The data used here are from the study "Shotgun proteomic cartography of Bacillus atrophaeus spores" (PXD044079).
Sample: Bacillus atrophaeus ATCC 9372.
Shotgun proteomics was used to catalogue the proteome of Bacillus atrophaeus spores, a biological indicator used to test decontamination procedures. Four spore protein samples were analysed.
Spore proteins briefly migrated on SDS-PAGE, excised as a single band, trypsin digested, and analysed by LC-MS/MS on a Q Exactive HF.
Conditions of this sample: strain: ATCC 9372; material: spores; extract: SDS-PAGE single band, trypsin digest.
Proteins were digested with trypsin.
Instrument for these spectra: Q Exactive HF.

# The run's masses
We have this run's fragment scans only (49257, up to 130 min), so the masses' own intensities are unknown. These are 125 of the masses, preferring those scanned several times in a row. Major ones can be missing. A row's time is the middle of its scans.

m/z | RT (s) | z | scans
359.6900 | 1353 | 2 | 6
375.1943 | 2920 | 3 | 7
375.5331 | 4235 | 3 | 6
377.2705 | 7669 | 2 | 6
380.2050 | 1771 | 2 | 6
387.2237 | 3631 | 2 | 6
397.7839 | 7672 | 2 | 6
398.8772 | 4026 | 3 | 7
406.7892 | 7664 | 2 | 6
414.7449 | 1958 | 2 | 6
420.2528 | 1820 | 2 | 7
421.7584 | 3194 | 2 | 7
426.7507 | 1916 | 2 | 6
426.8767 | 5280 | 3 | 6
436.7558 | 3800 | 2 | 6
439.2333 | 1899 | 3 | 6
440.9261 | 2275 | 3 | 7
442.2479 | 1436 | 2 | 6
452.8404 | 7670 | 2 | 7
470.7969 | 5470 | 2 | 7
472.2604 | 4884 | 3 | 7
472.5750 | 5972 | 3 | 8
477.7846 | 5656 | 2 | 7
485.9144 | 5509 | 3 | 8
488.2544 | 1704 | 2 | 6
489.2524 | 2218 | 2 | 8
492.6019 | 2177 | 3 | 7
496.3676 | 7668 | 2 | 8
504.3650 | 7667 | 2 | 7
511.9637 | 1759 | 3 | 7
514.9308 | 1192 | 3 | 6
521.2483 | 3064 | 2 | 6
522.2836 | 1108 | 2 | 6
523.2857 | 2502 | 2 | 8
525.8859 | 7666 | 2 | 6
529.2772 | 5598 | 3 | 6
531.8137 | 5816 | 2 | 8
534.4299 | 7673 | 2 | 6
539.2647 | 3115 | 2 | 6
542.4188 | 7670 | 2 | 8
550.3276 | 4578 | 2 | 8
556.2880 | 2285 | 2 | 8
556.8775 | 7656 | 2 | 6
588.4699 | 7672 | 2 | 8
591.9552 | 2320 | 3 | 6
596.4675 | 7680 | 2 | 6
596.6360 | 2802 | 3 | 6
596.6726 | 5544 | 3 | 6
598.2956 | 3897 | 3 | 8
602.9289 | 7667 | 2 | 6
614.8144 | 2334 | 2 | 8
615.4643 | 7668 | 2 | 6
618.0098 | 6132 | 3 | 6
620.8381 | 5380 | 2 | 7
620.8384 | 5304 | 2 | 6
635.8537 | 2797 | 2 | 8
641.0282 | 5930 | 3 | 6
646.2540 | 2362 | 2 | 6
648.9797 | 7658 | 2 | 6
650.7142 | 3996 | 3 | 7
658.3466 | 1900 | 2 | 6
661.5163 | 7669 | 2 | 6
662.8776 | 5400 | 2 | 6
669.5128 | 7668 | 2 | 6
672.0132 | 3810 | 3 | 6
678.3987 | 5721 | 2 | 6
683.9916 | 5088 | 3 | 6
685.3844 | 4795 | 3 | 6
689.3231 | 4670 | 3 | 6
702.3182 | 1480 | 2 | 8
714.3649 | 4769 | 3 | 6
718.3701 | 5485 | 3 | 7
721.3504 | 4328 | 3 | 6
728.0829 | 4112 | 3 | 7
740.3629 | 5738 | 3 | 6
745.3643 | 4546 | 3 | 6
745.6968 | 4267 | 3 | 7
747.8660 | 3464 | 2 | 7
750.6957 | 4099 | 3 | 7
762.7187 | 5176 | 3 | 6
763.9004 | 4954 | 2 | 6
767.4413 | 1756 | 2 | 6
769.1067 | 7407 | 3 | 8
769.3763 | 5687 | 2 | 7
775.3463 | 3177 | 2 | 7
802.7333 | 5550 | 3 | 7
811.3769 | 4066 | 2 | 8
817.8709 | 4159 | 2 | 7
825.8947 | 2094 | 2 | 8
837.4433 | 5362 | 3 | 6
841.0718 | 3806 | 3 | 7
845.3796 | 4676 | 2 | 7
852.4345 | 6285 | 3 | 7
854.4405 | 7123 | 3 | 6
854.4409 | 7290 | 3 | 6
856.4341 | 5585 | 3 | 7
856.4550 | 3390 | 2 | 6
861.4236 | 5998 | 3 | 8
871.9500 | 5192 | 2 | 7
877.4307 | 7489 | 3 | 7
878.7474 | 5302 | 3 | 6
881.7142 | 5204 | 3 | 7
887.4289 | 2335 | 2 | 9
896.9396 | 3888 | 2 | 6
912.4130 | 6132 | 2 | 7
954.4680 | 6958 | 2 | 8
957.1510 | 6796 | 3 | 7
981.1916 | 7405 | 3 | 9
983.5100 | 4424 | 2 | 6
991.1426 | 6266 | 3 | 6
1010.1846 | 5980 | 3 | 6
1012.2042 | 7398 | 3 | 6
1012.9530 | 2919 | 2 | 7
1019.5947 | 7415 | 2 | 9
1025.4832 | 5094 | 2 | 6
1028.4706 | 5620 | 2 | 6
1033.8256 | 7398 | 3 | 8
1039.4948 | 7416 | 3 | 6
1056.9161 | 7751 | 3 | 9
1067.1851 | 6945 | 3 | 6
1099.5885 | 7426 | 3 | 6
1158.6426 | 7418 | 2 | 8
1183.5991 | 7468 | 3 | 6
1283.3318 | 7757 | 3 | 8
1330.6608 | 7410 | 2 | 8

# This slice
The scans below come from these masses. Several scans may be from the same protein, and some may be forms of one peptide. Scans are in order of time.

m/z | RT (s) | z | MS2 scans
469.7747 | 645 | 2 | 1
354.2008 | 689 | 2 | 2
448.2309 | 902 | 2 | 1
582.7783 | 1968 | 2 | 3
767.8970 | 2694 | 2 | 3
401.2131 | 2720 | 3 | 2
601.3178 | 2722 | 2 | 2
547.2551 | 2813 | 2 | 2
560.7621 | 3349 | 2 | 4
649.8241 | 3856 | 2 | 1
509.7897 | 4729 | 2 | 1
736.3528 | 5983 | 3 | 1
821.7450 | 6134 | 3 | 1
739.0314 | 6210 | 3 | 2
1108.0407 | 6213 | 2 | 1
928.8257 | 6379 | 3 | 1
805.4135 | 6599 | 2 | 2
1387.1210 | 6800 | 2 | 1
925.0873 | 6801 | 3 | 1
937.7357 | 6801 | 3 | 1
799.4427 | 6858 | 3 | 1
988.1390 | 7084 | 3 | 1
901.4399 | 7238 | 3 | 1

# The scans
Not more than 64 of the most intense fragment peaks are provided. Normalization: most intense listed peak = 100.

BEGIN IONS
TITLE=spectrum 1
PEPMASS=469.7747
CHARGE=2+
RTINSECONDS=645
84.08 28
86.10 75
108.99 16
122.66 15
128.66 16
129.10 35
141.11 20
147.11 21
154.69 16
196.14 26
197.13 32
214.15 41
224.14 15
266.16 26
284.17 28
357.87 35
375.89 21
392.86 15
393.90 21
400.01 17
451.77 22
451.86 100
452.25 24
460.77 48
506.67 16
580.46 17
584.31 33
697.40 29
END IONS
Best hit: QLIDGKHK
Assignment confidence: 85%
Source protein: 3-hydroxyisobutyryl-CoA hydrolase (BATR1942_02830, A0ABN3Z7M7)
Matched peaks: 84.08 is immonium K-NH3, 86.10 is immonium L/I, 129.10 is y1-H2O, 147.11 is y1, 214.15 is a2, 224.14 is b2-H2O, 266.16 is y2-H2O, 284.17 is y2, 452.25 is b4-H2O, 460.77 is prec-H2O²⁺, 584.31 is y5, 697.40 is y6

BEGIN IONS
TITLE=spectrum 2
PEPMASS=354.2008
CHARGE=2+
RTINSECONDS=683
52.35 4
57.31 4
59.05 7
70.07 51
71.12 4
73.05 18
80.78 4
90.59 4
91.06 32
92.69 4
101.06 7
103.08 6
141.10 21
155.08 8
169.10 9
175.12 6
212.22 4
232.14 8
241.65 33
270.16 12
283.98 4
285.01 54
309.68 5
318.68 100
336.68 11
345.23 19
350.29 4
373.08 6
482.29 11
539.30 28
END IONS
Best hit: APGHLGR
Assignment confidence: 99%
Source protein: 3-hydroxyisobutyryl-CoA hydrolase (BATR1942_02830, A0ABN3Z7M7)
Matched peaks: 70.07 is immonium P, 141.10 is a2, 155.08 is internal-PG, 169.10 is b2, 175.12 is y1, 232.14 is y2, 241.65 is y4²⁺, 270.16 is y5²⁺, 318.68 is y6²⁺, 345.23 is y3, 482.29 is y4, 539.30 is y5

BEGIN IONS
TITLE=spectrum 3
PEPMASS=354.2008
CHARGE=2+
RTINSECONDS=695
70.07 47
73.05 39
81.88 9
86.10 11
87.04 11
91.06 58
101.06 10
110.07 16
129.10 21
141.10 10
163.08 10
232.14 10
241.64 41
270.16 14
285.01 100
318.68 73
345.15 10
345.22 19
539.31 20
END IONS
The same precursor as scan 2 and at about the same time. The peaks in common include that scan's y2, y3, y4²⁺, y5, y5²⁺ and y6²⁺.
Best hit: APGHLGR
Assignment confidence: 99%
Source protein: 3-hydroxyisobutyryl-CoA hydrolase (BATR1942_02830, A0ABN3Z7M7)
Matched peaks: 70.07 is immonium P, 86.10 is immonium L/I, 110.07 is immonium H, 141.10 is a2, 232.14 is y2, 241.64 is y4²⁺, 270.16 is y5²⁺, 318.68 is y6²⁺, 345.22 is y3, 539.31 is y5

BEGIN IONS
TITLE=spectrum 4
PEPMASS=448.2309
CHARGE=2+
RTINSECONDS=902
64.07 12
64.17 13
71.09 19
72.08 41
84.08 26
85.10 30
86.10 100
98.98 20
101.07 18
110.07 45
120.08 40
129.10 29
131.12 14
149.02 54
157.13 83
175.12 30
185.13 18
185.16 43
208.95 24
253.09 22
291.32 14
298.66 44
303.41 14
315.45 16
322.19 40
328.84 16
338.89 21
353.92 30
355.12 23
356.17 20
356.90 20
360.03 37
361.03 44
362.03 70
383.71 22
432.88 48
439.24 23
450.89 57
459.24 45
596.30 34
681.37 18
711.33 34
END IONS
Best hit: AIDHHFR
Assignment confidence: 99%
Source protein: 3-hydroxyisobutyryl-CoA hydrolase (BATR1942_02830, A0ABN3Z7M7)
Matched peaks: 86.10 is immonium L/I, 110.07 is immonium H, 120.08 is immonium F, 157.13 is a2, 175.12 is y1, 185.13 is b2, 298.66 is y4²⁺, 322.19 is y2, 356.17 is y5²⁺, 459.24 is y3, 596.30 is y4, 711.33 is y5

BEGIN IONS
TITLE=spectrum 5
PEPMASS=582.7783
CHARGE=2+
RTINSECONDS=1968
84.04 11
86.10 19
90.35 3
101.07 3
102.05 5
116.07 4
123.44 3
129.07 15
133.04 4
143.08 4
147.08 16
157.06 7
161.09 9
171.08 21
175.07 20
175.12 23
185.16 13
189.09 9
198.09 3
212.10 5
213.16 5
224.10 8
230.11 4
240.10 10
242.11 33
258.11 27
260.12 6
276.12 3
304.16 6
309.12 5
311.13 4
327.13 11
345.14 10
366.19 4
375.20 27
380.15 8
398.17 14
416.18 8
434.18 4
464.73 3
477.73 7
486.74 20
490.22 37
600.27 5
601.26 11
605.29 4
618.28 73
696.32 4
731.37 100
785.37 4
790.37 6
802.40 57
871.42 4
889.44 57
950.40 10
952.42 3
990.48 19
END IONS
Best hit: SSTSALQDAER
Assignment confidence: 99%
Source protein: 3-hydroxyisobutyryl-CoA hydrolase (BATR1942_02830, A0ABN3Z7M7)
Matched peaks: 84.04 is immonium E-H2O, 86.10 is immonium L/I, 101.07 is immonium Q, 102.05 is immonium E, 147.08 is a2, 157.06 is b2-H2O, 161.09 is internal-ST-CO, 171.08 is internal-ST-H2O, 175.07 is b2, 175.12 is y1, 189.09 is internal-ST, 242.11 is internal-TSA-H2O, 258.11 is b3-H2O, 260.12 is internal-TSA, 276.12 is b3, 304.16 is y2, 345.14 is b4-H2O, 366.19 is y6²⁺, 375.20 is y3, 416.18 is b5-H2O, 434.18 is b5, 486.74 is y9-H2O²⁺, 490.22 is y4, 600.27 is y5-H2O, 601.26 is y5-NH3, 618.28 is y5, 731.37 is y6, 785.37 is y7-NH3, 802.40 is y7, 871.42 is y8-H2O, 889.44 is y8, 990.48 is y9

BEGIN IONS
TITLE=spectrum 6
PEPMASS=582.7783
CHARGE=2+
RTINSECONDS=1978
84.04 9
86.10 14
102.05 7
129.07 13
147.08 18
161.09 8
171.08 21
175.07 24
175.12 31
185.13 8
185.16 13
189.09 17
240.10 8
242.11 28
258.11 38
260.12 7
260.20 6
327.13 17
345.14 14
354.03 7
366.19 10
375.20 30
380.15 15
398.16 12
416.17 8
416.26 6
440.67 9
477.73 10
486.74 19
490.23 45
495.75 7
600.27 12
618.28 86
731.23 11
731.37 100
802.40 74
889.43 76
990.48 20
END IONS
The same precursor as scan 5 and at about the same time. The peaks in common include scan 5's y3, y4, y5, y6, y6²⁺, y7, y8 and y9.
Best hit: SSTSALQDAER
Assignment confidence: 99%
Source protein: 3-hydroxyisobutyryl-CoA hydrolase (BATR1942_02830, A0ABN3Z7M7)
Matched peaks: 84.04 is immonium E-H2O, 86.10 is immonium L/I, 102.05 is immonium E, 147.08 is a2, 161.09 is internal-ST-CO, 171.08 is internal-ST-H2O, 175.07 is b2, 175.12 is y1, 185.13 is internal-AL, 189.09 is internal-ST, 242.11 is internal-TSA-H2O, 258.11 is b3-H2O, 260.12 is internal-TSA, 345.14 is b4-H2O, 366.19 is y6²⁺, 375.20 is y3, 416.17 is b5-H2O, 486.74 is y9-H2O²⁺, 490.23 is y4, 495.75 is y9²⁺, 600.27 is y5-H2O, 618.28 is y5, 731.37 is y6, 802.40 is y7, 889.43 is y8, 990.48 is y9

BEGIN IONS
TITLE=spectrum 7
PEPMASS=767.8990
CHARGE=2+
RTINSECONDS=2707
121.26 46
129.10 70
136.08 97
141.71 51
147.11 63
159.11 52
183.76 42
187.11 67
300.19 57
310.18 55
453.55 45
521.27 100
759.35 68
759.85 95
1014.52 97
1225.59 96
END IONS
Best hit: SVLIDRDQSPNYK
Assignment confidence: 90%
Source protein: 3-hydroxyisobutyryl-CoA hydrolase (BATR1942_02830, A0ABN3Z7M7)
Matched peaks: 129.10 is y1-H2O, 136.08 is immonium Y, 147.11 is y1, 159.11 is a2, 187.11 is b2, 300.19 is b3, 310.18 is y2, 521.27 is y4, 1014.52 is b9

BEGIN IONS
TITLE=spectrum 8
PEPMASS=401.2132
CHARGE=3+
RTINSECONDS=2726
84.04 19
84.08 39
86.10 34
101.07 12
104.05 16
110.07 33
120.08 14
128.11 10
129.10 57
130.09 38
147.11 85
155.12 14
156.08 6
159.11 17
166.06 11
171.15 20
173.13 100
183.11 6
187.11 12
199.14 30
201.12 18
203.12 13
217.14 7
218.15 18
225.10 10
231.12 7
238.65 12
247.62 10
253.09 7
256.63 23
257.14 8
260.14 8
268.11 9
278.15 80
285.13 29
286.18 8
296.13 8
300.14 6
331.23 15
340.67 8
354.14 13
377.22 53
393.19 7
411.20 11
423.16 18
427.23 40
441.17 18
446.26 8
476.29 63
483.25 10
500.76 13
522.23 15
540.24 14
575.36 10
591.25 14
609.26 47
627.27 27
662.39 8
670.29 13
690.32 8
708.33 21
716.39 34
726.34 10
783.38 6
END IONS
Best hit: TDHSVSVVVMK
Assignment confidence: 99%
Source protein: 3-hydroxyisobutyryl-CoA hydrolase (BATR1942_02830, A0ABN3Z7M7)
Matched peaks: 84.08 is immonium K-NH3, 104.05 is immonium M, 110.07 is immonium H, 129.10 is y1-H2O, 130.09 is y1-NH3, 147.11 is y1, 159.11 is internal-SV-CO, 171.15 is internal-VV-CO, 187.11 is internal-SV, 199.14 is internal-VV, 203.12 is internal-VM-CO, 225.10 is internal-HS, 231.12 is internal-VM, 238.65 is y4²⁺, 253.09 is internal-DH, 260.14 is y2-H2O, 278.15 is y2, 286.18 is internal-VSV, 354.14 is b3, 377.22 is y3, 411.20 is internal-HSVS, 423.16 is b4-H2O, 441.17 is b4, 476.29 is y4, 522.23 is b5-H2O, 540.24 is b5, 575.36 is y5, 609.26 is b6-H2O, 627.27 is b6, 662.39 is y6, 708.33 is b7-H2O, 726.34 is b7

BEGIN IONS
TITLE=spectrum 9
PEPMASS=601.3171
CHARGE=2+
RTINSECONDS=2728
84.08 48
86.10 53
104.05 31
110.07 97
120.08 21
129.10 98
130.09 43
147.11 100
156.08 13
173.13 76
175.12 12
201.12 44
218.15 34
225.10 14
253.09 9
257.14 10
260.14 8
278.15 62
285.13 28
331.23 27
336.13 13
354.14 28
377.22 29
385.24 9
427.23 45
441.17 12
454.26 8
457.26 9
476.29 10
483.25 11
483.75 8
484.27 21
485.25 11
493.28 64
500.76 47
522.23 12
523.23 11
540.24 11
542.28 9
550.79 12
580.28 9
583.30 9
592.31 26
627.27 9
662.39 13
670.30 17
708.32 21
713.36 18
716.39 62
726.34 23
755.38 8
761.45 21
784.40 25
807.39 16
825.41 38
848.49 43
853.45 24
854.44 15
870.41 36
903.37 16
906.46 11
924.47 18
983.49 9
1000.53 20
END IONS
Same neutral mass as scan 8, in a different charge state and at about the same time. Shared peaks include scan 8's b5, b6, b7, y1, y2, y3, y4 and y6.
Best hit: TDHSVSVVVMK
Assignment confidence: 99%
Source protein: 3-hydroxyisobutyryl-CoA hydrolase (BATR1942_02830, A0ABN3Z7M7)
Matched peaks: 84.08 is immonium K-NH3, 104.05 is immonium M, 110.07 is immonium H, 129.10 is y1-H2O, 130.09 is y1-NH3, 147.11 is y1, 225.10 is internal-HS, 253.09 is internal-DH, 260.14 is y2-H2O, 278.15 is y2, 336.13 is b3-H2O, 354.14 is b3, 377.22 is y3, 385.24 is internal-VSVV, 441.17 is b4, 476.29 is y4, 484.27 is y9-H2O²⁺, 493.28 is y9²⁺, 522.23 is b5-H2O, 540.24 is b5, 542.28 is y10-NH3²⁺, 550.79 is y10²⁺, 592.31 is prec-H2O²⁺, 627.27 is b6, 662.39 is y6, 726.34 is b7, 761.45 is y7, 807.39 is b8-H2O, 825.41 is b8, 848.49 is y8, 906.46 is b9-H2O, 924.47 is b9

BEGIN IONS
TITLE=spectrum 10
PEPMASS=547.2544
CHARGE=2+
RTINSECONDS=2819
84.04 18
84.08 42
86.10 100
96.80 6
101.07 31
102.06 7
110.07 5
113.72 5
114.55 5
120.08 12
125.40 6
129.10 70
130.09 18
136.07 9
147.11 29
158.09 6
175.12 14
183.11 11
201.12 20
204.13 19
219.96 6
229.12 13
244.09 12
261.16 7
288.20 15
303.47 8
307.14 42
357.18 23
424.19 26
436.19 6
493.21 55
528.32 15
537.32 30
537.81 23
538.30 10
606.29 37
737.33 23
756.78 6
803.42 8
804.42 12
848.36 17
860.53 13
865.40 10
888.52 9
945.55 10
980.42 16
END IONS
Best hit: LDQMIGEC[Carbamidomethyl]K
Assignment confidence: 99%
Source protein: 3-hydroxyisobutyryl-CoA hydrolase (BATR1942_02830, A0ABN3Z7M7)
Matched peaks: 84.04 is immonium E-H2O, 84.08 is immonium K-NH3, 86.10 is immonium L/I, 101.07 is immonium Q, 102.06 is immonium E, 129.10 is y1-H2O, 130.09 is y1-NH3, 147.11 is y1, 201.12 is a2, 229.12 is b2, 244.09 is internal-DQ, 307.14 is y2, 357.18 is b3, 424.19 is y7-H2O²⁺, 436.19 is y3, 493.21 is y4, 606.29 is y5, 737.33 is y6, 848.36 is y7-NH3, 865.40 is y7, 980.42 is y8

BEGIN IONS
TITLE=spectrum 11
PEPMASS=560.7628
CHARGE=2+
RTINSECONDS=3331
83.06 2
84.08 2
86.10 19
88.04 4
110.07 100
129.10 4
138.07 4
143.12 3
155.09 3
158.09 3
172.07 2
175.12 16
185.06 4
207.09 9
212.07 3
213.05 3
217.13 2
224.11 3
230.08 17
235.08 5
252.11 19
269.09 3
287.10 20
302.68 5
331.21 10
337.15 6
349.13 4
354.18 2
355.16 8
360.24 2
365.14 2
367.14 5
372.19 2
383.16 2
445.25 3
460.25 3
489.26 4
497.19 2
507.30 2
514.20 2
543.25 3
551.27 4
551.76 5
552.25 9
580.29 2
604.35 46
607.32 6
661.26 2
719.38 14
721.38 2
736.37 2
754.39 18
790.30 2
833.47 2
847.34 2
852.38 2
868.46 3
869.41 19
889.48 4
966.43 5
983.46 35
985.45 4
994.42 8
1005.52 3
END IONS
Best hit: HNDFFEGVR
Assignment confidence: 99%
Source protein: 3-hydroxyisobutyryl-CoA hydrolase (BATR1942_02830, A0ABN3Z7M7)
Matched peaks: 88.04 is immonium D, 110.07 is immonium H, 158.09 is y1-NH3, 175.12 is y1, 224.11 is a2, 235.08 is b2-NH3, 252.11 is b2, 331.21 is y3, 349.13 is b3-H2O, 367.14 is b3, 460.25 is y4, 514.20 is b4, 552.25 is prec-NH3²⁺, 607.32 is y5, 736.37 is y6-H2O, 754.39 is y6, 790.30 is b6, 852.38 is y7-NH3, 869.41 is y7, 966.43 is y8-NH3, 983.46 is y8
Apparently also in the isolation window: DNGIDPFGKR [z=2] - 230.08 is b2, 287.10 is b3, 360.24 is y3, 507.30 is y4, 604.35 is y5, 719.38 is y6, 889.48 is y8

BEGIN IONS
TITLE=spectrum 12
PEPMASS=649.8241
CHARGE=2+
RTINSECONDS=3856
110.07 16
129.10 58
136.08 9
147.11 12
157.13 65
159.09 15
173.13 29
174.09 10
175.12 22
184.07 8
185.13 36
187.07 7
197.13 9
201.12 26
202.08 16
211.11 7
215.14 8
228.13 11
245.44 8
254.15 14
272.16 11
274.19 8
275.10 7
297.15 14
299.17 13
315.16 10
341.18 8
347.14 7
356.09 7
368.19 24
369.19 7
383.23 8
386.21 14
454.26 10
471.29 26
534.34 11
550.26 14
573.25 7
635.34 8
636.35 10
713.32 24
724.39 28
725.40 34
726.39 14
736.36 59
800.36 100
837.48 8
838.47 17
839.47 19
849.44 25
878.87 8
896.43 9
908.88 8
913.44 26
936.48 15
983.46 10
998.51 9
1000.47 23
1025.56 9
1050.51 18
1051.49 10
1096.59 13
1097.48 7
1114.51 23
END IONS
Best hit: ALNSLSYEM[Oxidation]VR
Assignment confidence: 99%
Source protein: 3-hydroxyisobutyryl-CoA hydrolase (BATR1942_02830, A0ABN3Z7M7)
Matched peaks: 136.08 is immonium Y, 157.13 is a2, 175.12 is y1, 185.13 is b2, 274.19 is y2, 297.15 is internal-LNS-H2O, 299.17 is b3, 315.16 is internal-LNS, 368.19 is b4-H2O, 386.21 is b4, 550.26 is y4, 713.32 is y5, 736.36 is y6-CH4SO, 800.36 is y6, 849.44 is y7-CH4SO, 896.43 is y7-NH3, 913.44 is y7, 936.48 is y8-CH4SO, 983.46 is y8-NH3, 1000.47 is y8, 1050.51 is y9-CH4SO, 1097.48 is y9-NH3, 1114.51 is y9

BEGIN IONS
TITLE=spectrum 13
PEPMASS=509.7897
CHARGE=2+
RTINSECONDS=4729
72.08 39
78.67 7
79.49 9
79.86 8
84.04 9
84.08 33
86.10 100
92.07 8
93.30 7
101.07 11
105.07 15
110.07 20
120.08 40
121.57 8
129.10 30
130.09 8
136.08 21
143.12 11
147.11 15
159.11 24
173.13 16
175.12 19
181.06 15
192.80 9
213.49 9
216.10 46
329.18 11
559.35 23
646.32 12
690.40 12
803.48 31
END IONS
Best hit: SQLMGIITR
Assignment confidence: 98%
Source protein: YkuJ (BATR1942_04815, A0ABM5LVP1)
Matched peaks: 84.04 is immonium Q-NH3, 86.10 is immonium L/I, 101.07 is immonium Q, 175.12 is y1, 216.10 is b2, 329.18 is b3, 559.35 is y5, 690.40 is y6, 803.48 is y7

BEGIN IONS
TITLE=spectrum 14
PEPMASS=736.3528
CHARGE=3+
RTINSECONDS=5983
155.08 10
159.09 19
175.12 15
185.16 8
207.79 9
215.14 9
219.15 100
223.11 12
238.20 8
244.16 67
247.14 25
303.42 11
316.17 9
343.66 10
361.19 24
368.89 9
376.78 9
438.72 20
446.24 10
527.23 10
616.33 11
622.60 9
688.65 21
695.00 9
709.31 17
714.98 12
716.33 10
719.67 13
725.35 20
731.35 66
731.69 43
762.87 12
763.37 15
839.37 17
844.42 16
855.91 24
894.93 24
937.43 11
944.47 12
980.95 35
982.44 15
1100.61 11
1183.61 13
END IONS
Best hit: FVSYWTNQVKDTYEAMPK
Assignment confidence: 90%
Source protein: Coproporphyrin III ferrochelatase (cpfC, A0ABN3Z7V1)
Matched peaks: 159.09 is immonium W, 219.15 is a2, 244.16 is y2, 247.14 is b2, 316.17 is b3-H2O, 446.24 is y4, 762.87 is y13²⁺, 855.91 is y14²⁺, 980.95 is y16²⁺, 982.44 is b16²⁺

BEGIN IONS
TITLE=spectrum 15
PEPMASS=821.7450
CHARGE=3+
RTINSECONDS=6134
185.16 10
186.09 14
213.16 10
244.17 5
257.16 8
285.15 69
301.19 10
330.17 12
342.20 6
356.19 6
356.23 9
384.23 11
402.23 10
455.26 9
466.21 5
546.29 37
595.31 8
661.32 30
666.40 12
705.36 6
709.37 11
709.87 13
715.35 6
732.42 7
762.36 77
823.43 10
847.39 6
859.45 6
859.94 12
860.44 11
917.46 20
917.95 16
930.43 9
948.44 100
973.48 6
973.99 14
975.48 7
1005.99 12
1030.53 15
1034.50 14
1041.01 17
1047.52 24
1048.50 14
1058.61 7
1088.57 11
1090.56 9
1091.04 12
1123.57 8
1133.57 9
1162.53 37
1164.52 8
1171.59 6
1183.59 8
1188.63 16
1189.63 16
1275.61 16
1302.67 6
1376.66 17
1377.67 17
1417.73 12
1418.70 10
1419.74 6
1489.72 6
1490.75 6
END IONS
Best hit: TDGELIDYFGGRQ[Deamidated]DIDHQLIR via the M+1 peak
Assignment confidence: 55%
Source protein: CCA-adding enzyme (cca, A0ABN3ZEX5), if the peptide is right
Matched peaks: 666.40 is y5, 859.94 is y14²⁺, 917.46 is y15²⁺, 973.99 is y16²⁺, 1030.53 is y17²⁺, 1123.57 is y19²⁺

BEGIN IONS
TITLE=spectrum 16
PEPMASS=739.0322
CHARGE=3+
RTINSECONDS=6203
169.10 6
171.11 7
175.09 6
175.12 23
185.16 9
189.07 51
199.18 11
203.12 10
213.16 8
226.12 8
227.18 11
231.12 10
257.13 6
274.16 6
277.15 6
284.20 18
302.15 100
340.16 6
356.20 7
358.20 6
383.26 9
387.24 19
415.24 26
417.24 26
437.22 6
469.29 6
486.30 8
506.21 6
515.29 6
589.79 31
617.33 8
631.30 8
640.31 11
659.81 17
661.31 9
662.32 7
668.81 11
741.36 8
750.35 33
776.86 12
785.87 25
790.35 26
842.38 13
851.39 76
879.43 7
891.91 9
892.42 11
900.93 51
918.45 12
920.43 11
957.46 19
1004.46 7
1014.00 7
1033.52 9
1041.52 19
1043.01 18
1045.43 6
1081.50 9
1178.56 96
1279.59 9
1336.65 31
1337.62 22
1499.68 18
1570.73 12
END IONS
Best hit: MGLLVMAYGTPYKEEDIER
Assignment confidence: 99%
Source protein: Coproporphyrin III ferrochelatase (cpfC, A0ABN3Z7V1)
Matched peaks: 171.11 is internal-GL, 175.12 is y1, 185.16 is internal-LV-CO, 189.07 is b2, 199.18 is internal-LL-CO, 203.12 is internal-VM-CO, 213.16 is internal-LV, 227.18 is internal-LL, 231.12 is internal-VM, 274.16 is a3, 284.20 is internal-GLL, 302.15 is b3, 383.26 is internal-GLLV, 387.24 is a4, 415.24 is b4, 417.24 is y3, 589.79 is y9²⁺, 631.30 is y10-H2O²⁺, 640.31 is y10²⁺, 659.81 is y11-H2O²⁺, 661.31 is y5, 668.81 is y11²⁺, 741.36 is y12-H2O²⁺, 750.35 is y12²⁺, 776.86 is y13-H2O²⁺, 785.87 is y13²⁺, 790.35 is y6, 842.38 is y14-H2O²⁺, 851.39 is y14²⁺, 879.43 is b8, 891.91 is y15-H2O²⁺, 892.42 is y15-NH3²⁺, 900.93 is y15²⁺, 918.45 is y7, 957.46 is y16²⁺, 1014.00 is y17²⁺, 1033.52 is y18-H2O²⁺, 1081.50 is y8, 1178.56 is y9, 1279.59 is y10, 1336.65 is y11, 1499.68 is y12, 1570.73 is y13

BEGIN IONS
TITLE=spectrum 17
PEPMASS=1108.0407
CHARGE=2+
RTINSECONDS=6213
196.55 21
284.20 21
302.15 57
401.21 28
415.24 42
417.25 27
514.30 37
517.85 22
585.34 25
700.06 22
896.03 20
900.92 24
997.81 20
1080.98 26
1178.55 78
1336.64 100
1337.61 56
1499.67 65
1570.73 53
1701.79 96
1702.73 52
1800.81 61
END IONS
Same neutral mass as scan 16, at another charge and at about the same time. Shared peaks include that scan's b3, b4, y3, y9, y11, y12, y13 and y15²⁺.
Best hit: MGLLVMAYGTPYKEEDIER
Assignment confidence: 90%
Source protein: Coproporphyrin III ferrochelatase (cpfC, A0ABN3Z7V1)
Matched peaks: 284.20 is internal-GLL, 302.15 is b3, 415.24 is b4, 417.25 is y3, 514.30 is b5, 900.92 is y15²⁺, 1178.55 is y9, 1336.64 is y11, 1499.67 is y12, 1570.73 is y13, 1701.79 is y14, 1800.81 is y15

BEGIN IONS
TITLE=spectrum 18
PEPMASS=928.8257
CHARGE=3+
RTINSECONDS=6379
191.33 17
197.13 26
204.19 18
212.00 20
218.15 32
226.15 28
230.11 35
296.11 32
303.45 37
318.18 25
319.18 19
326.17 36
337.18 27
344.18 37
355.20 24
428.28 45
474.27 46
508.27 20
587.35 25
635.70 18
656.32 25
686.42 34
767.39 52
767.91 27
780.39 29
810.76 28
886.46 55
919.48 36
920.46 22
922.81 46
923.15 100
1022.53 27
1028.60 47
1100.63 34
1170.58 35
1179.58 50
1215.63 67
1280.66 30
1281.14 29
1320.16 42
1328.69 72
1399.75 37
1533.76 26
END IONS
Best hit: KPEPDMLQDLKDRYEAIGGISPLAK
Assignment confidence: 60%
Source protein: Coproporphyrin III ferrochelatase (cpfC, A0ABN3Z7V1), if the peptide is right
Matched peaks: 218.15 is y2, 226.15 is b2, 337.18 is b3-H2O, 355.20 is b3, 428.28 is y4, 810.76 is y22³⁺, 922.81 is prec-H2O³⁺, 923.15 is prec-NH3³⁺, 1170.58 is b21-NH3²⁺, 1215.63 is y22²⁺, 1320.16 is y24-NH3²⁺, 1328.69 is y24²⁺
Apparently also in the isolation window: ITEIANNAGATIVIGVGGGK [z=2] - 318.18 is y4, 344.18 is b3, 474.27 is y6, 587.35 is y7, 686.42 is y8

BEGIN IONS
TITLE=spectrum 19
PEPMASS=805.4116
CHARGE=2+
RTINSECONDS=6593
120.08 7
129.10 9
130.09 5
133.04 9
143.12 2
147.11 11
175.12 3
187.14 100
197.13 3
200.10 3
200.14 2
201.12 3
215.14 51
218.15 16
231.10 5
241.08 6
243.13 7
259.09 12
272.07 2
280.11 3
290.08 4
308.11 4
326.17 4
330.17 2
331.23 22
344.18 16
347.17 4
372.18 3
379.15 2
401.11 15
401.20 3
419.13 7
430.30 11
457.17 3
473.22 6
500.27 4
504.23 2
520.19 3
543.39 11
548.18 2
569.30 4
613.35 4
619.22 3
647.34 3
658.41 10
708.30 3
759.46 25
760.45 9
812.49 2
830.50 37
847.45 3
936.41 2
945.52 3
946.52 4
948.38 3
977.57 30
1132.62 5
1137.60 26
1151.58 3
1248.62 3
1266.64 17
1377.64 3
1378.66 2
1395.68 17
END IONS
Best hit: TLEEC[Carbamidomethyl]FATDLVLAK
Assignment confidence: 99%
Source protein: 3-hydroxyisobutyryl-CoA hydrolase (BATR1942_02830, A0ABN3Z7M7)
Matched peaks: 120.08 is immonium F, 129.10 is y1-H2O, 130.09 is y1-NH3, 133.04 is immonium C(cam), 147.11 is y1, 187.14 is a2, 197.13 is b2-H2O, 200.14 is y2-H2O, 201.12 is y2-NH3, 215.14 is b2, 218.15 is y2, 231.10 is internal-EE-CO, 241.08 is internal-EE-H2O, 243.13 is internal-LE, 259.09 is internal-EE, 272.07 is internal-EC[Carbamidomethyl]-H2O, 280.11 is internal-C[Carbamidomethyl]F-CO, 290.08 is internal-EC[Carbamidomethyl], 308.11 is internal-C[Carbamidomethyl]F, 326.17 is b3-H2O, 330.17 is internal-TDL, 331.23 is y3, 344.18 is b3, 372.18 is internal-LEE, 379.15 is internal-C[Carbamidomethyl]FA, 401.11 is internal-EEC[Carbamidomethyl]-H2O, 401.20 is internal-ATDL, 419.13 is internal-EEC[Carbamidomethyl], 430.30 is y4, 473.22 is b4, 543.39 is y5, 569.30 is y10²⁺, 658.41 is y6, 759.46 is y7, 812.49 is y8-H2O, 830.50 is y8, 977.57 is y9, 1137.60 is y10, 1248.62 is y11-H2O, 1266.64 is y11, 1378.66 is y12-NH3, 1395.68 is y12

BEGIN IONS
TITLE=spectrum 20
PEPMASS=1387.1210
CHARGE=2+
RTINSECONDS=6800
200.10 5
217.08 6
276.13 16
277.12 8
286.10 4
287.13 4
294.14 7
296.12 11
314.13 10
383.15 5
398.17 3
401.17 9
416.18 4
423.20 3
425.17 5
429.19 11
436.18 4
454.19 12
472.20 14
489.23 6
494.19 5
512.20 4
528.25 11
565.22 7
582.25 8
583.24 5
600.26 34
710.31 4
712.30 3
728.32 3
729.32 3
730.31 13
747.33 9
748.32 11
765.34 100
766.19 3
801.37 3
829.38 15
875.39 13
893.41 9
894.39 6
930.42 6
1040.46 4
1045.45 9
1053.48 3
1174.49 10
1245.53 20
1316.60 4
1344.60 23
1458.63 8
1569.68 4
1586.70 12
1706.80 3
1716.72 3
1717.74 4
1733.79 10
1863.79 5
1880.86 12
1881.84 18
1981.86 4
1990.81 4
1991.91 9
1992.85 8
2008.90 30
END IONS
Best hit: YQHVSDVTDEAVNQFFQPSESAQF
Assignment confidence: 99%
Source protein: 3-hydroxyisobutyryl-CoA hydrolase (BATR1942_02830, A0ABN3Z7M7)
Matched peaks: 200.10 is internal-AQ, 217.08 is internal-TD, 276.13 is y2-H2O, 277.12 is y2-NH3, 287.13 is internal-SAQ, 294.14 is y2, 296.12 is internal-PSE-H2O, 314.13 is internal-PSE, 401.17 is internal-PSES, 416.18 is internal-ESAQ, 423.20 is internal-QFF, 429.19 is b3, 472.20 is internal-PSESA, 528.25 is b4, 600.26 is internal-PSESAQ, 712.30 is b6-H2O, 730.31 is b6, 747.33 is y7-H2O, 748.32 is y7-NH3, 765.34 is y7, 829.38 is b7, 875.39 is y8-H2O, 893.41 is y8, 930.42 is b8, 1040.46 is y9, 1045.45 is b9, 1053.48 is b18²⁺, 1174.49 is b10, 1245.53 is b11, 1344.60 is b12, 1458.63 is b13, 1569.68 is b14-NH3, 1586.70 is b14, 1716.72 is b15-NH3, 1717.74 is b15-NH3 13C, 1733.79 is b15, 1863.79 is b16-NH3, 1880.86 is b16, 1991.91 is b17-NH3, 2008.90 is b17

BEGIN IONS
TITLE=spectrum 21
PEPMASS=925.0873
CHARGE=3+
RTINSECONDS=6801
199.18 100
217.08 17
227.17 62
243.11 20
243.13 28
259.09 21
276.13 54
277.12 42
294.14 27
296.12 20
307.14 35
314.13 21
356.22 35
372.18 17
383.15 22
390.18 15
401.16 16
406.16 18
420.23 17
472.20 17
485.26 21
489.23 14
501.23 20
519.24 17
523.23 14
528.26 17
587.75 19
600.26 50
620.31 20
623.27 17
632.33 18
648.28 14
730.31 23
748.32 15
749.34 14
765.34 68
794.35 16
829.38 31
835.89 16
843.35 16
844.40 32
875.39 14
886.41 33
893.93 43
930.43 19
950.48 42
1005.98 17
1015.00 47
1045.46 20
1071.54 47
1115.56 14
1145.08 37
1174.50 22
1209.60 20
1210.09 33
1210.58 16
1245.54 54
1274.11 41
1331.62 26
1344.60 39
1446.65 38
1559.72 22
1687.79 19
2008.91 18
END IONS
The same neutral mass as scan 20, at another charge and at about the same time. Shared peaks include scan 20's b8, b9, b10, b11, b12, b17, y2 and y7.
Best hit: YQHVSDVTDEAVNQFFQPSESAQF
Assignment confidence: 90%
Source protein: 3-hydroxyisobutyryl-CoA hydrolase (BATR1942_02830, A0ABN3Z7M7)
Matched peaks: 276.13 is y2-H2O, 277.12 is y2-NH3, 294.14 is y2, 296.12 is internal-PSE-H2O, 314.13 is internal-PSE, 401.16 is internal-PSES, 472.20 is internal-PSESA, 523.23 is b9²⁺, 528.26 is b4, 587.75 is b10²⁺, 600.26 is internal-PSESAQ, 623.27 is b11²⁺, 730.31 is b6, 748.32 is y7-NH3, 765.34 is y7, 829.38 is b7, 875.39 is y8-H2O, 930.43 is b8, 1045.46 is b9, 1174.50 is b10, 1245.54 is b11, 1344.60 is b12, 2008.91 is b17
Apparently also in the isolation window: LLEEFLELVQIDSETKHEAEIC[Carbamidomethyl]K [z=3] - 227.17 is b2, 307.14 is y2, 356.22 is b3, 420.23 is y3, 485.26 is b4, 620.31 is y5, 749.34 is y6, 886.41 is y7, 1115.56 is y9, 1331.62 is y11, 1446.65 is y12, 1687.79 is y14

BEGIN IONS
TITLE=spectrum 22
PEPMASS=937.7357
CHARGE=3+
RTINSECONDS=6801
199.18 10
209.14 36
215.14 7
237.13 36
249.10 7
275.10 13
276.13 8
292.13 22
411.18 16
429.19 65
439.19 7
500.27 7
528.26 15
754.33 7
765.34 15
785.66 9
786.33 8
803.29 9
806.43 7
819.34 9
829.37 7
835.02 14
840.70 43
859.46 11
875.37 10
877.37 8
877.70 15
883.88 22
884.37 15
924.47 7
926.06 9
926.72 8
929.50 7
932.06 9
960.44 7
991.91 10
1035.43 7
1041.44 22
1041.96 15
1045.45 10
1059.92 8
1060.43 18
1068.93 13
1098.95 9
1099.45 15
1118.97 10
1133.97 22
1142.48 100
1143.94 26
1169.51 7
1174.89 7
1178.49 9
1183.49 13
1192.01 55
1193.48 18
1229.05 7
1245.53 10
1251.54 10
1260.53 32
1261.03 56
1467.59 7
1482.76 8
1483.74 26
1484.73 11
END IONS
Best hit: YQHVSDVTDEAVNQFFQPSESAQF, carrying a potassium ion in place of a proton (+37.956 Da) at an undetermined site
Assignment confidence: 40%
Source protein: 3-hydroxyisobutyryl-CoA hydrolase (BATR1942_02830, A0ABN3Z7M7), if the peptide is right
Matched peaks: 275.10 is b2-NH3, 276.13 is y2-H2O, 292.13 is b2, 411.18 is b3-H2O, 429.19 is b3, 439.19 is internal-HVSD, 528.26 is b4, 803.29 is y7, 829.37 is b7, 840.70 is y22³⁺, 932.06 is prec-NH3³⁺, 1045.45 is b9, 1245.53 is b11, 1251.54 is y22-H2O²⁺, 1260.53 is y22²⁺, 1261.03 is y22²⁺ 13C, 1467.59 is y12

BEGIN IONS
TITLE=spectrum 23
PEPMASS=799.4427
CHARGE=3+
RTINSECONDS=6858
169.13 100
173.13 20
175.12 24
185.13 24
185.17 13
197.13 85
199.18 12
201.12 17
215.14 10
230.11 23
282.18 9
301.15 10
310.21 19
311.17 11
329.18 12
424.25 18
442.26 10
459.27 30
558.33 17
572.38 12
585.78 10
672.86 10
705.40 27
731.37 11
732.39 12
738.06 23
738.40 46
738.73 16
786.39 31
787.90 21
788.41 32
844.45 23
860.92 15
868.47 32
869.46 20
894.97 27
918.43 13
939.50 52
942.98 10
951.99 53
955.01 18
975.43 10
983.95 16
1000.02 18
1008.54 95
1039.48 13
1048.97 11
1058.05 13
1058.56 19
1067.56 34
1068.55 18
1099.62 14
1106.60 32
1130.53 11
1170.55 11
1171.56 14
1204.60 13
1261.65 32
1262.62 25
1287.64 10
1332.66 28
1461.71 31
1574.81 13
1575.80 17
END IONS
Best hit: ALPVLNTLIEAGHQAYFVGGAVR
Assignment confidence: 99%
Source protein: CCA-adding enzyme (cca, A0ABN3ZEX5)
Matched peaks: 169.13 is internal-PV-CO, 175.12 is y1, 185.13 is b2, 197.13 is internal-PV, 215.14 is internal-TL, 282.18 is b3, 310.21 is internal-LPV, 311.17 is internal-LNT-H2O, 329.18 is internal-LNT, 424.25 is internal-PVLN, 442.26 is internal-LNTL, 459.27 is y5, 558.33 is y6, 705.40 is y7, 731.37 is y14²⁺, 738.06 is y21³⁺, 738.40 is y21³⁺ 13C, 787.90 is y15²⁺, 788.41 is y15²⁺ 13C, 844.45 is y16²⁺, 868.47 is y8, 894.97 is y17²⁺, 939.50 is y9, 942.98 is y18-H2O²⁺, 951.99 is y18²⁺, 1000.02 is y19-NH3²⁺, 1008.54 is y19²⁺, 1058.05 is y20²⁺, 1058.56 is y20²⁺ 13C, 1067.56 is y10, 1106.60 is y21²⁺, 1204.60 is y11, 1261.65 is y12, 1332.66 is y13, 1461.71 is y14, 1574.81 is y15, 1575.80 is y15 13C

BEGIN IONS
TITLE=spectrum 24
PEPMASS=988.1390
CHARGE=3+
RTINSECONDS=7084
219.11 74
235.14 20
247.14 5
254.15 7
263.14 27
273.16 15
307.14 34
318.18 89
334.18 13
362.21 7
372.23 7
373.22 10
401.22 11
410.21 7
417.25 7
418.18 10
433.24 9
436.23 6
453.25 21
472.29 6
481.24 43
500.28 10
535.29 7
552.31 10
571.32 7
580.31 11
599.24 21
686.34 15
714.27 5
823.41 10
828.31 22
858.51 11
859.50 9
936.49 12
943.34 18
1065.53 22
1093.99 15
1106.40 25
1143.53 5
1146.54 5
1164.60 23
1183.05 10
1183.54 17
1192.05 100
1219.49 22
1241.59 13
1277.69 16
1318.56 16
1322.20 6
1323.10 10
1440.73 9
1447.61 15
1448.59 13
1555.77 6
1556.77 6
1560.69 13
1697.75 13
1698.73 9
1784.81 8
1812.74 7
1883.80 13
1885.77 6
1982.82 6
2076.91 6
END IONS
Best hit: AFVYVPVGFVADHLEVLYDNDYEC[Carbamidomethyl]K
Assignment confidence: 99%
Source protein: Coproporphyrin III ferrochelatase (cpfC, A0ABN3Z7V1)
Matched peaks: 219.11 is b2, 235.14 is internal-VY-CO, 247.14 is internal-FV, 254.15 is internal-PVG, 263.14 is internal-VY, 307.14 is y2, 318.18 is b3, 362.21 is internal-VYV, 401.22 is internal-PVGF, 410.21 is internal-FVY, 418.18 is y3-H2O, 453.25 is a4, 481.24 is b4, 500.28 is internal-PVGFV, 552.31 is a5, 571.32 is internal-PVGFVA, 580.31 is b5, 599.24 is y4, 714.27 is y5, 828.31 is y6, 943.34 is y7, 1093.99 is y18²⁺, 1106.40 is y8, 1143.53 is y19²⁺, 1183.05 is y20-H2O²⁺, 1183.54 is y20-NH3²⁺, 1192.05 is y20²⁺, 1219.49 is y9, 1241.59 is y21²⁺, 1318.56 is y10, 1323.10 is y22²⁺, 1447.61 is y11, 1560.69 is y12, 1697.75 is y13, 1812.74 is y14, 1883.80 is y15

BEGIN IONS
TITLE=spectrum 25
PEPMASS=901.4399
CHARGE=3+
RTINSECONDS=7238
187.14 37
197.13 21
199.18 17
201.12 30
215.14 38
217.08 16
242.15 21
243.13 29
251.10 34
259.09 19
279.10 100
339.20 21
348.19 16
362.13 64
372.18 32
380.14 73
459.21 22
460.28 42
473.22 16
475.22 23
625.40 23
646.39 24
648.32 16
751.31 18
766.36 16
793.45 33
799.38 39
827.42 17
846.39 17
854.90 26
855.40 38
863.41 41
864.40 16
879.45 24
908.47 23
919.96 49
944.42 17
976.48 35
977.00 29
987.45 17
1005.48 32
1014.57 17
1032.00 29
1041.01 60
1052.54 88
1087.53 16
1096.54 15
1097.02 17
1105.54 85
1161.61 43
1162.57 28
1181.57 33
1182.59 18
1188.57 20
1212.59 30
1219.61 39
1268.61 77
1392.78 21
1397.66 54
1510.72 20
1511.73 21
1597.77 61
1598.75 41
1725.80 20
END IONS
Best hit: YDTLEEILQSLESEGSDFSVNAKK
Assignment confidence: 99%
Source protein: 3-hydroxyisobutyryl-CoA hydrolase (BATR1942_02830, A0ABN3Z7M7)
Matched peaks: 187.14 is internal-TL-CO, 197.13 is internal-TL-H2O, 201.12 is internal-SL, 215.14 is internal-TL, 217.08 is internal-DT, 242.15 is internal-LQ, 243.13 is internal-LE, 251.10 is a2, 259.09 is internal-EE, 279.10 is b2, 362.13 is b3-H2O, 372.18 is internal-LEE, 380.14 is b3, 459.21 is internal-DTLE, 460.28 is y4, 473.22 is internal-TLEE, 475.22 is b4-H2O, 646.39 is y6, 751.31 is b6, 793.45 is y7, 799.38 is y15²⁺, 846.39 is b7-H2O, 854.90 is y16-NH3²⁺, 855.40 is y16-NH3²⁺ 13C, 863.41 is y16²⁺, 864.40 is b7, 908.47 is y8, 919.96 is y17²⁺, 1032.00 is y19-H2O²⁺, 1041.01 is y19²⁺, 1052.54 is y10, 1087.53 is b9-H2O, 1096.54 is y20-H2O²⁺, 1097.02 is y20-NH3²⁺, 1105.54 is b9, 1181.57 is y11, 1212.59 is y22²⁺, 1268.61 is y12, 1397.66 is y13, 1510.72 is y14, 1511.73 is y14 13C, 1597.77 is y15, 1725.80 is y16

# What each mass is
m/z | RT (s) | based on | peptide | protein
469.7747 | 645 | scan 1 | QLIDGKHK | 3-hydroxyisobutyryl-CoA hydrolase (A0ABN3Z7M7)
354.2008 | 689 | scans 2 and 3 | APGHLGR | 3-hydroxyisobutyryl-CoA hydrolase (A0ABN3Z7M7)
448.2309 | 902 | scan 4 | AIDHHFR | 3-hydroxyisobutyryl-CoA hydrolase (A0ABN3Z7M7)
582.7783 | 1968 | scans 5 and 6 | SSTSALQDAER | 3-hydroxyisobutyryl-CoA hydrolase (A0ABN3Z7M7)
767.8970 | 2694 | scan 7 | SVLIDRDQSPNYK | 3-hydroxyisobutyryl-CoA hydrolase (A0ABN3Z7M7)
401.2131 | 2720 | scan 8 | TDHSVSVVVMK | 3-hydroxyisobutyryl-CoA hydrolase (A0ABN3Z7M7)
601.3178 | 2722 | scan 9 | TDHSVSVVVMK | 3-hydroxyisobutyryl-CoA hydrolase (A0ABN3Z7M7)
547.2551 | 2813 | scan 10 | LDQMIGEC[Carbamidomethyl]K | 3-hydroxyisobutyryl-CoA hydrolase (A0ABN3Z7M7)
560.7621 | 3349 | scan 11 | HNDFFEGVR | 3-hydroxyisobutyryl-CoA hydrolase (A0ABN3Z7M7)
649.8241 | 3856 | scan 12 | ALNSLSYEM[Oxidation]VR | 3-hydroxyisobutyryl-CoA hydrolase (A0ABN3Z7M7)
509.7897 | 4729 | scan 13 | SQLMGIITR | YkuJ (A0ABM5LVP1)
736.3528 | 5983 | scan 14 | FVSYWTNQVKDTYEAMPK | cpfC
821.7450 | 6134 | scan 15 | TDGELIDYFGGRQ[Deamidated]DIDHQLIR via the M+1 peak (uncertain) | cca, if the peptide is right
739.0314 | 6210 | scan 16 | MGLLVMAYGTPYKEEDIER | cpfC
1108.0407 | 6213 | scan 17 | MGLLVMAYGTPYKEEDIER | cpfC
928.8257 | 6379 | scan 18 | KPEPDMLQDLKDRYEAIGGISPLAK (uncertain) | cpfC, if the peptide is right
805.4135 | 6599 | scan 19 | TLEEC[Carbamidomethyl]FATDLVLAK | 3-hydroxyisobutyryl-CoA hydrolase (A0ABN3Z7M7)
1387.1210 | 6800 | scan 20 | YQHVSDVTDEAVNQFFQPSESAQF | 3-hydroxyisobutyryl-CoA hydrolase (A0ABN3Z7M7)
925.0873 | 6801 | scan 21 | YQHVSDVTDEAVNQFFQPSESAQF | 3-hydroxyisobutyryl-CoA hydrolase (A0ABN3Z7M7)
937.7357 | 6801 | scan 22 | YQHVSDVTDEAVNQFFQPSESAQF and a potassium ion in place of a proton (+37.956 Da), position not fixed by the fragments (only a guess) | 3-hydroxyisobutyryl-CoA hydrolase (A0ABN3Z7M7), if the peptide is right
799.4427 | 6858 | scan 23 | ALPVLNTLIEAGHQAYFVGGAVR | cca
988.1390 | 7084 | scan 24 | AFVYVPVGFVADHLEVLYDNDYEC[Carbamidomethyl]K | cpfC
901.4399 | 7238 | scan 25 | YDTLEEILQSLESEGSDFSVNAKK | 3-hydroxyisobutyryl-CoA hydrolase (A0ABN3Z7M7)

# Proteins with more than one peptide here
- Scans 1, 2, 3, 4, 5, 6, 7, 8, 9, 10, 11, 12, 19, 20, 21 and 25: 12 peptides of 3-hydroxyisobutyryl-CoA hydrolase (BATR1942_02830, A0ABN3Z7M7). These scans cover residues 24-34, 45-55, 76-86, 157-163, 213-221, 236-266, 282-303 and 308-353 of its 353 residues. Scan 22 may belong here too.
- Scans 14, 16, 17 and 24: 3 peptides of Coproporphyrin III ferrochelatase (cpfC, A0ABN3Z7V1). These scans cover residues 6-24, 153-170 and 250-274 of its 310 residues. Scan 18 may belong here too.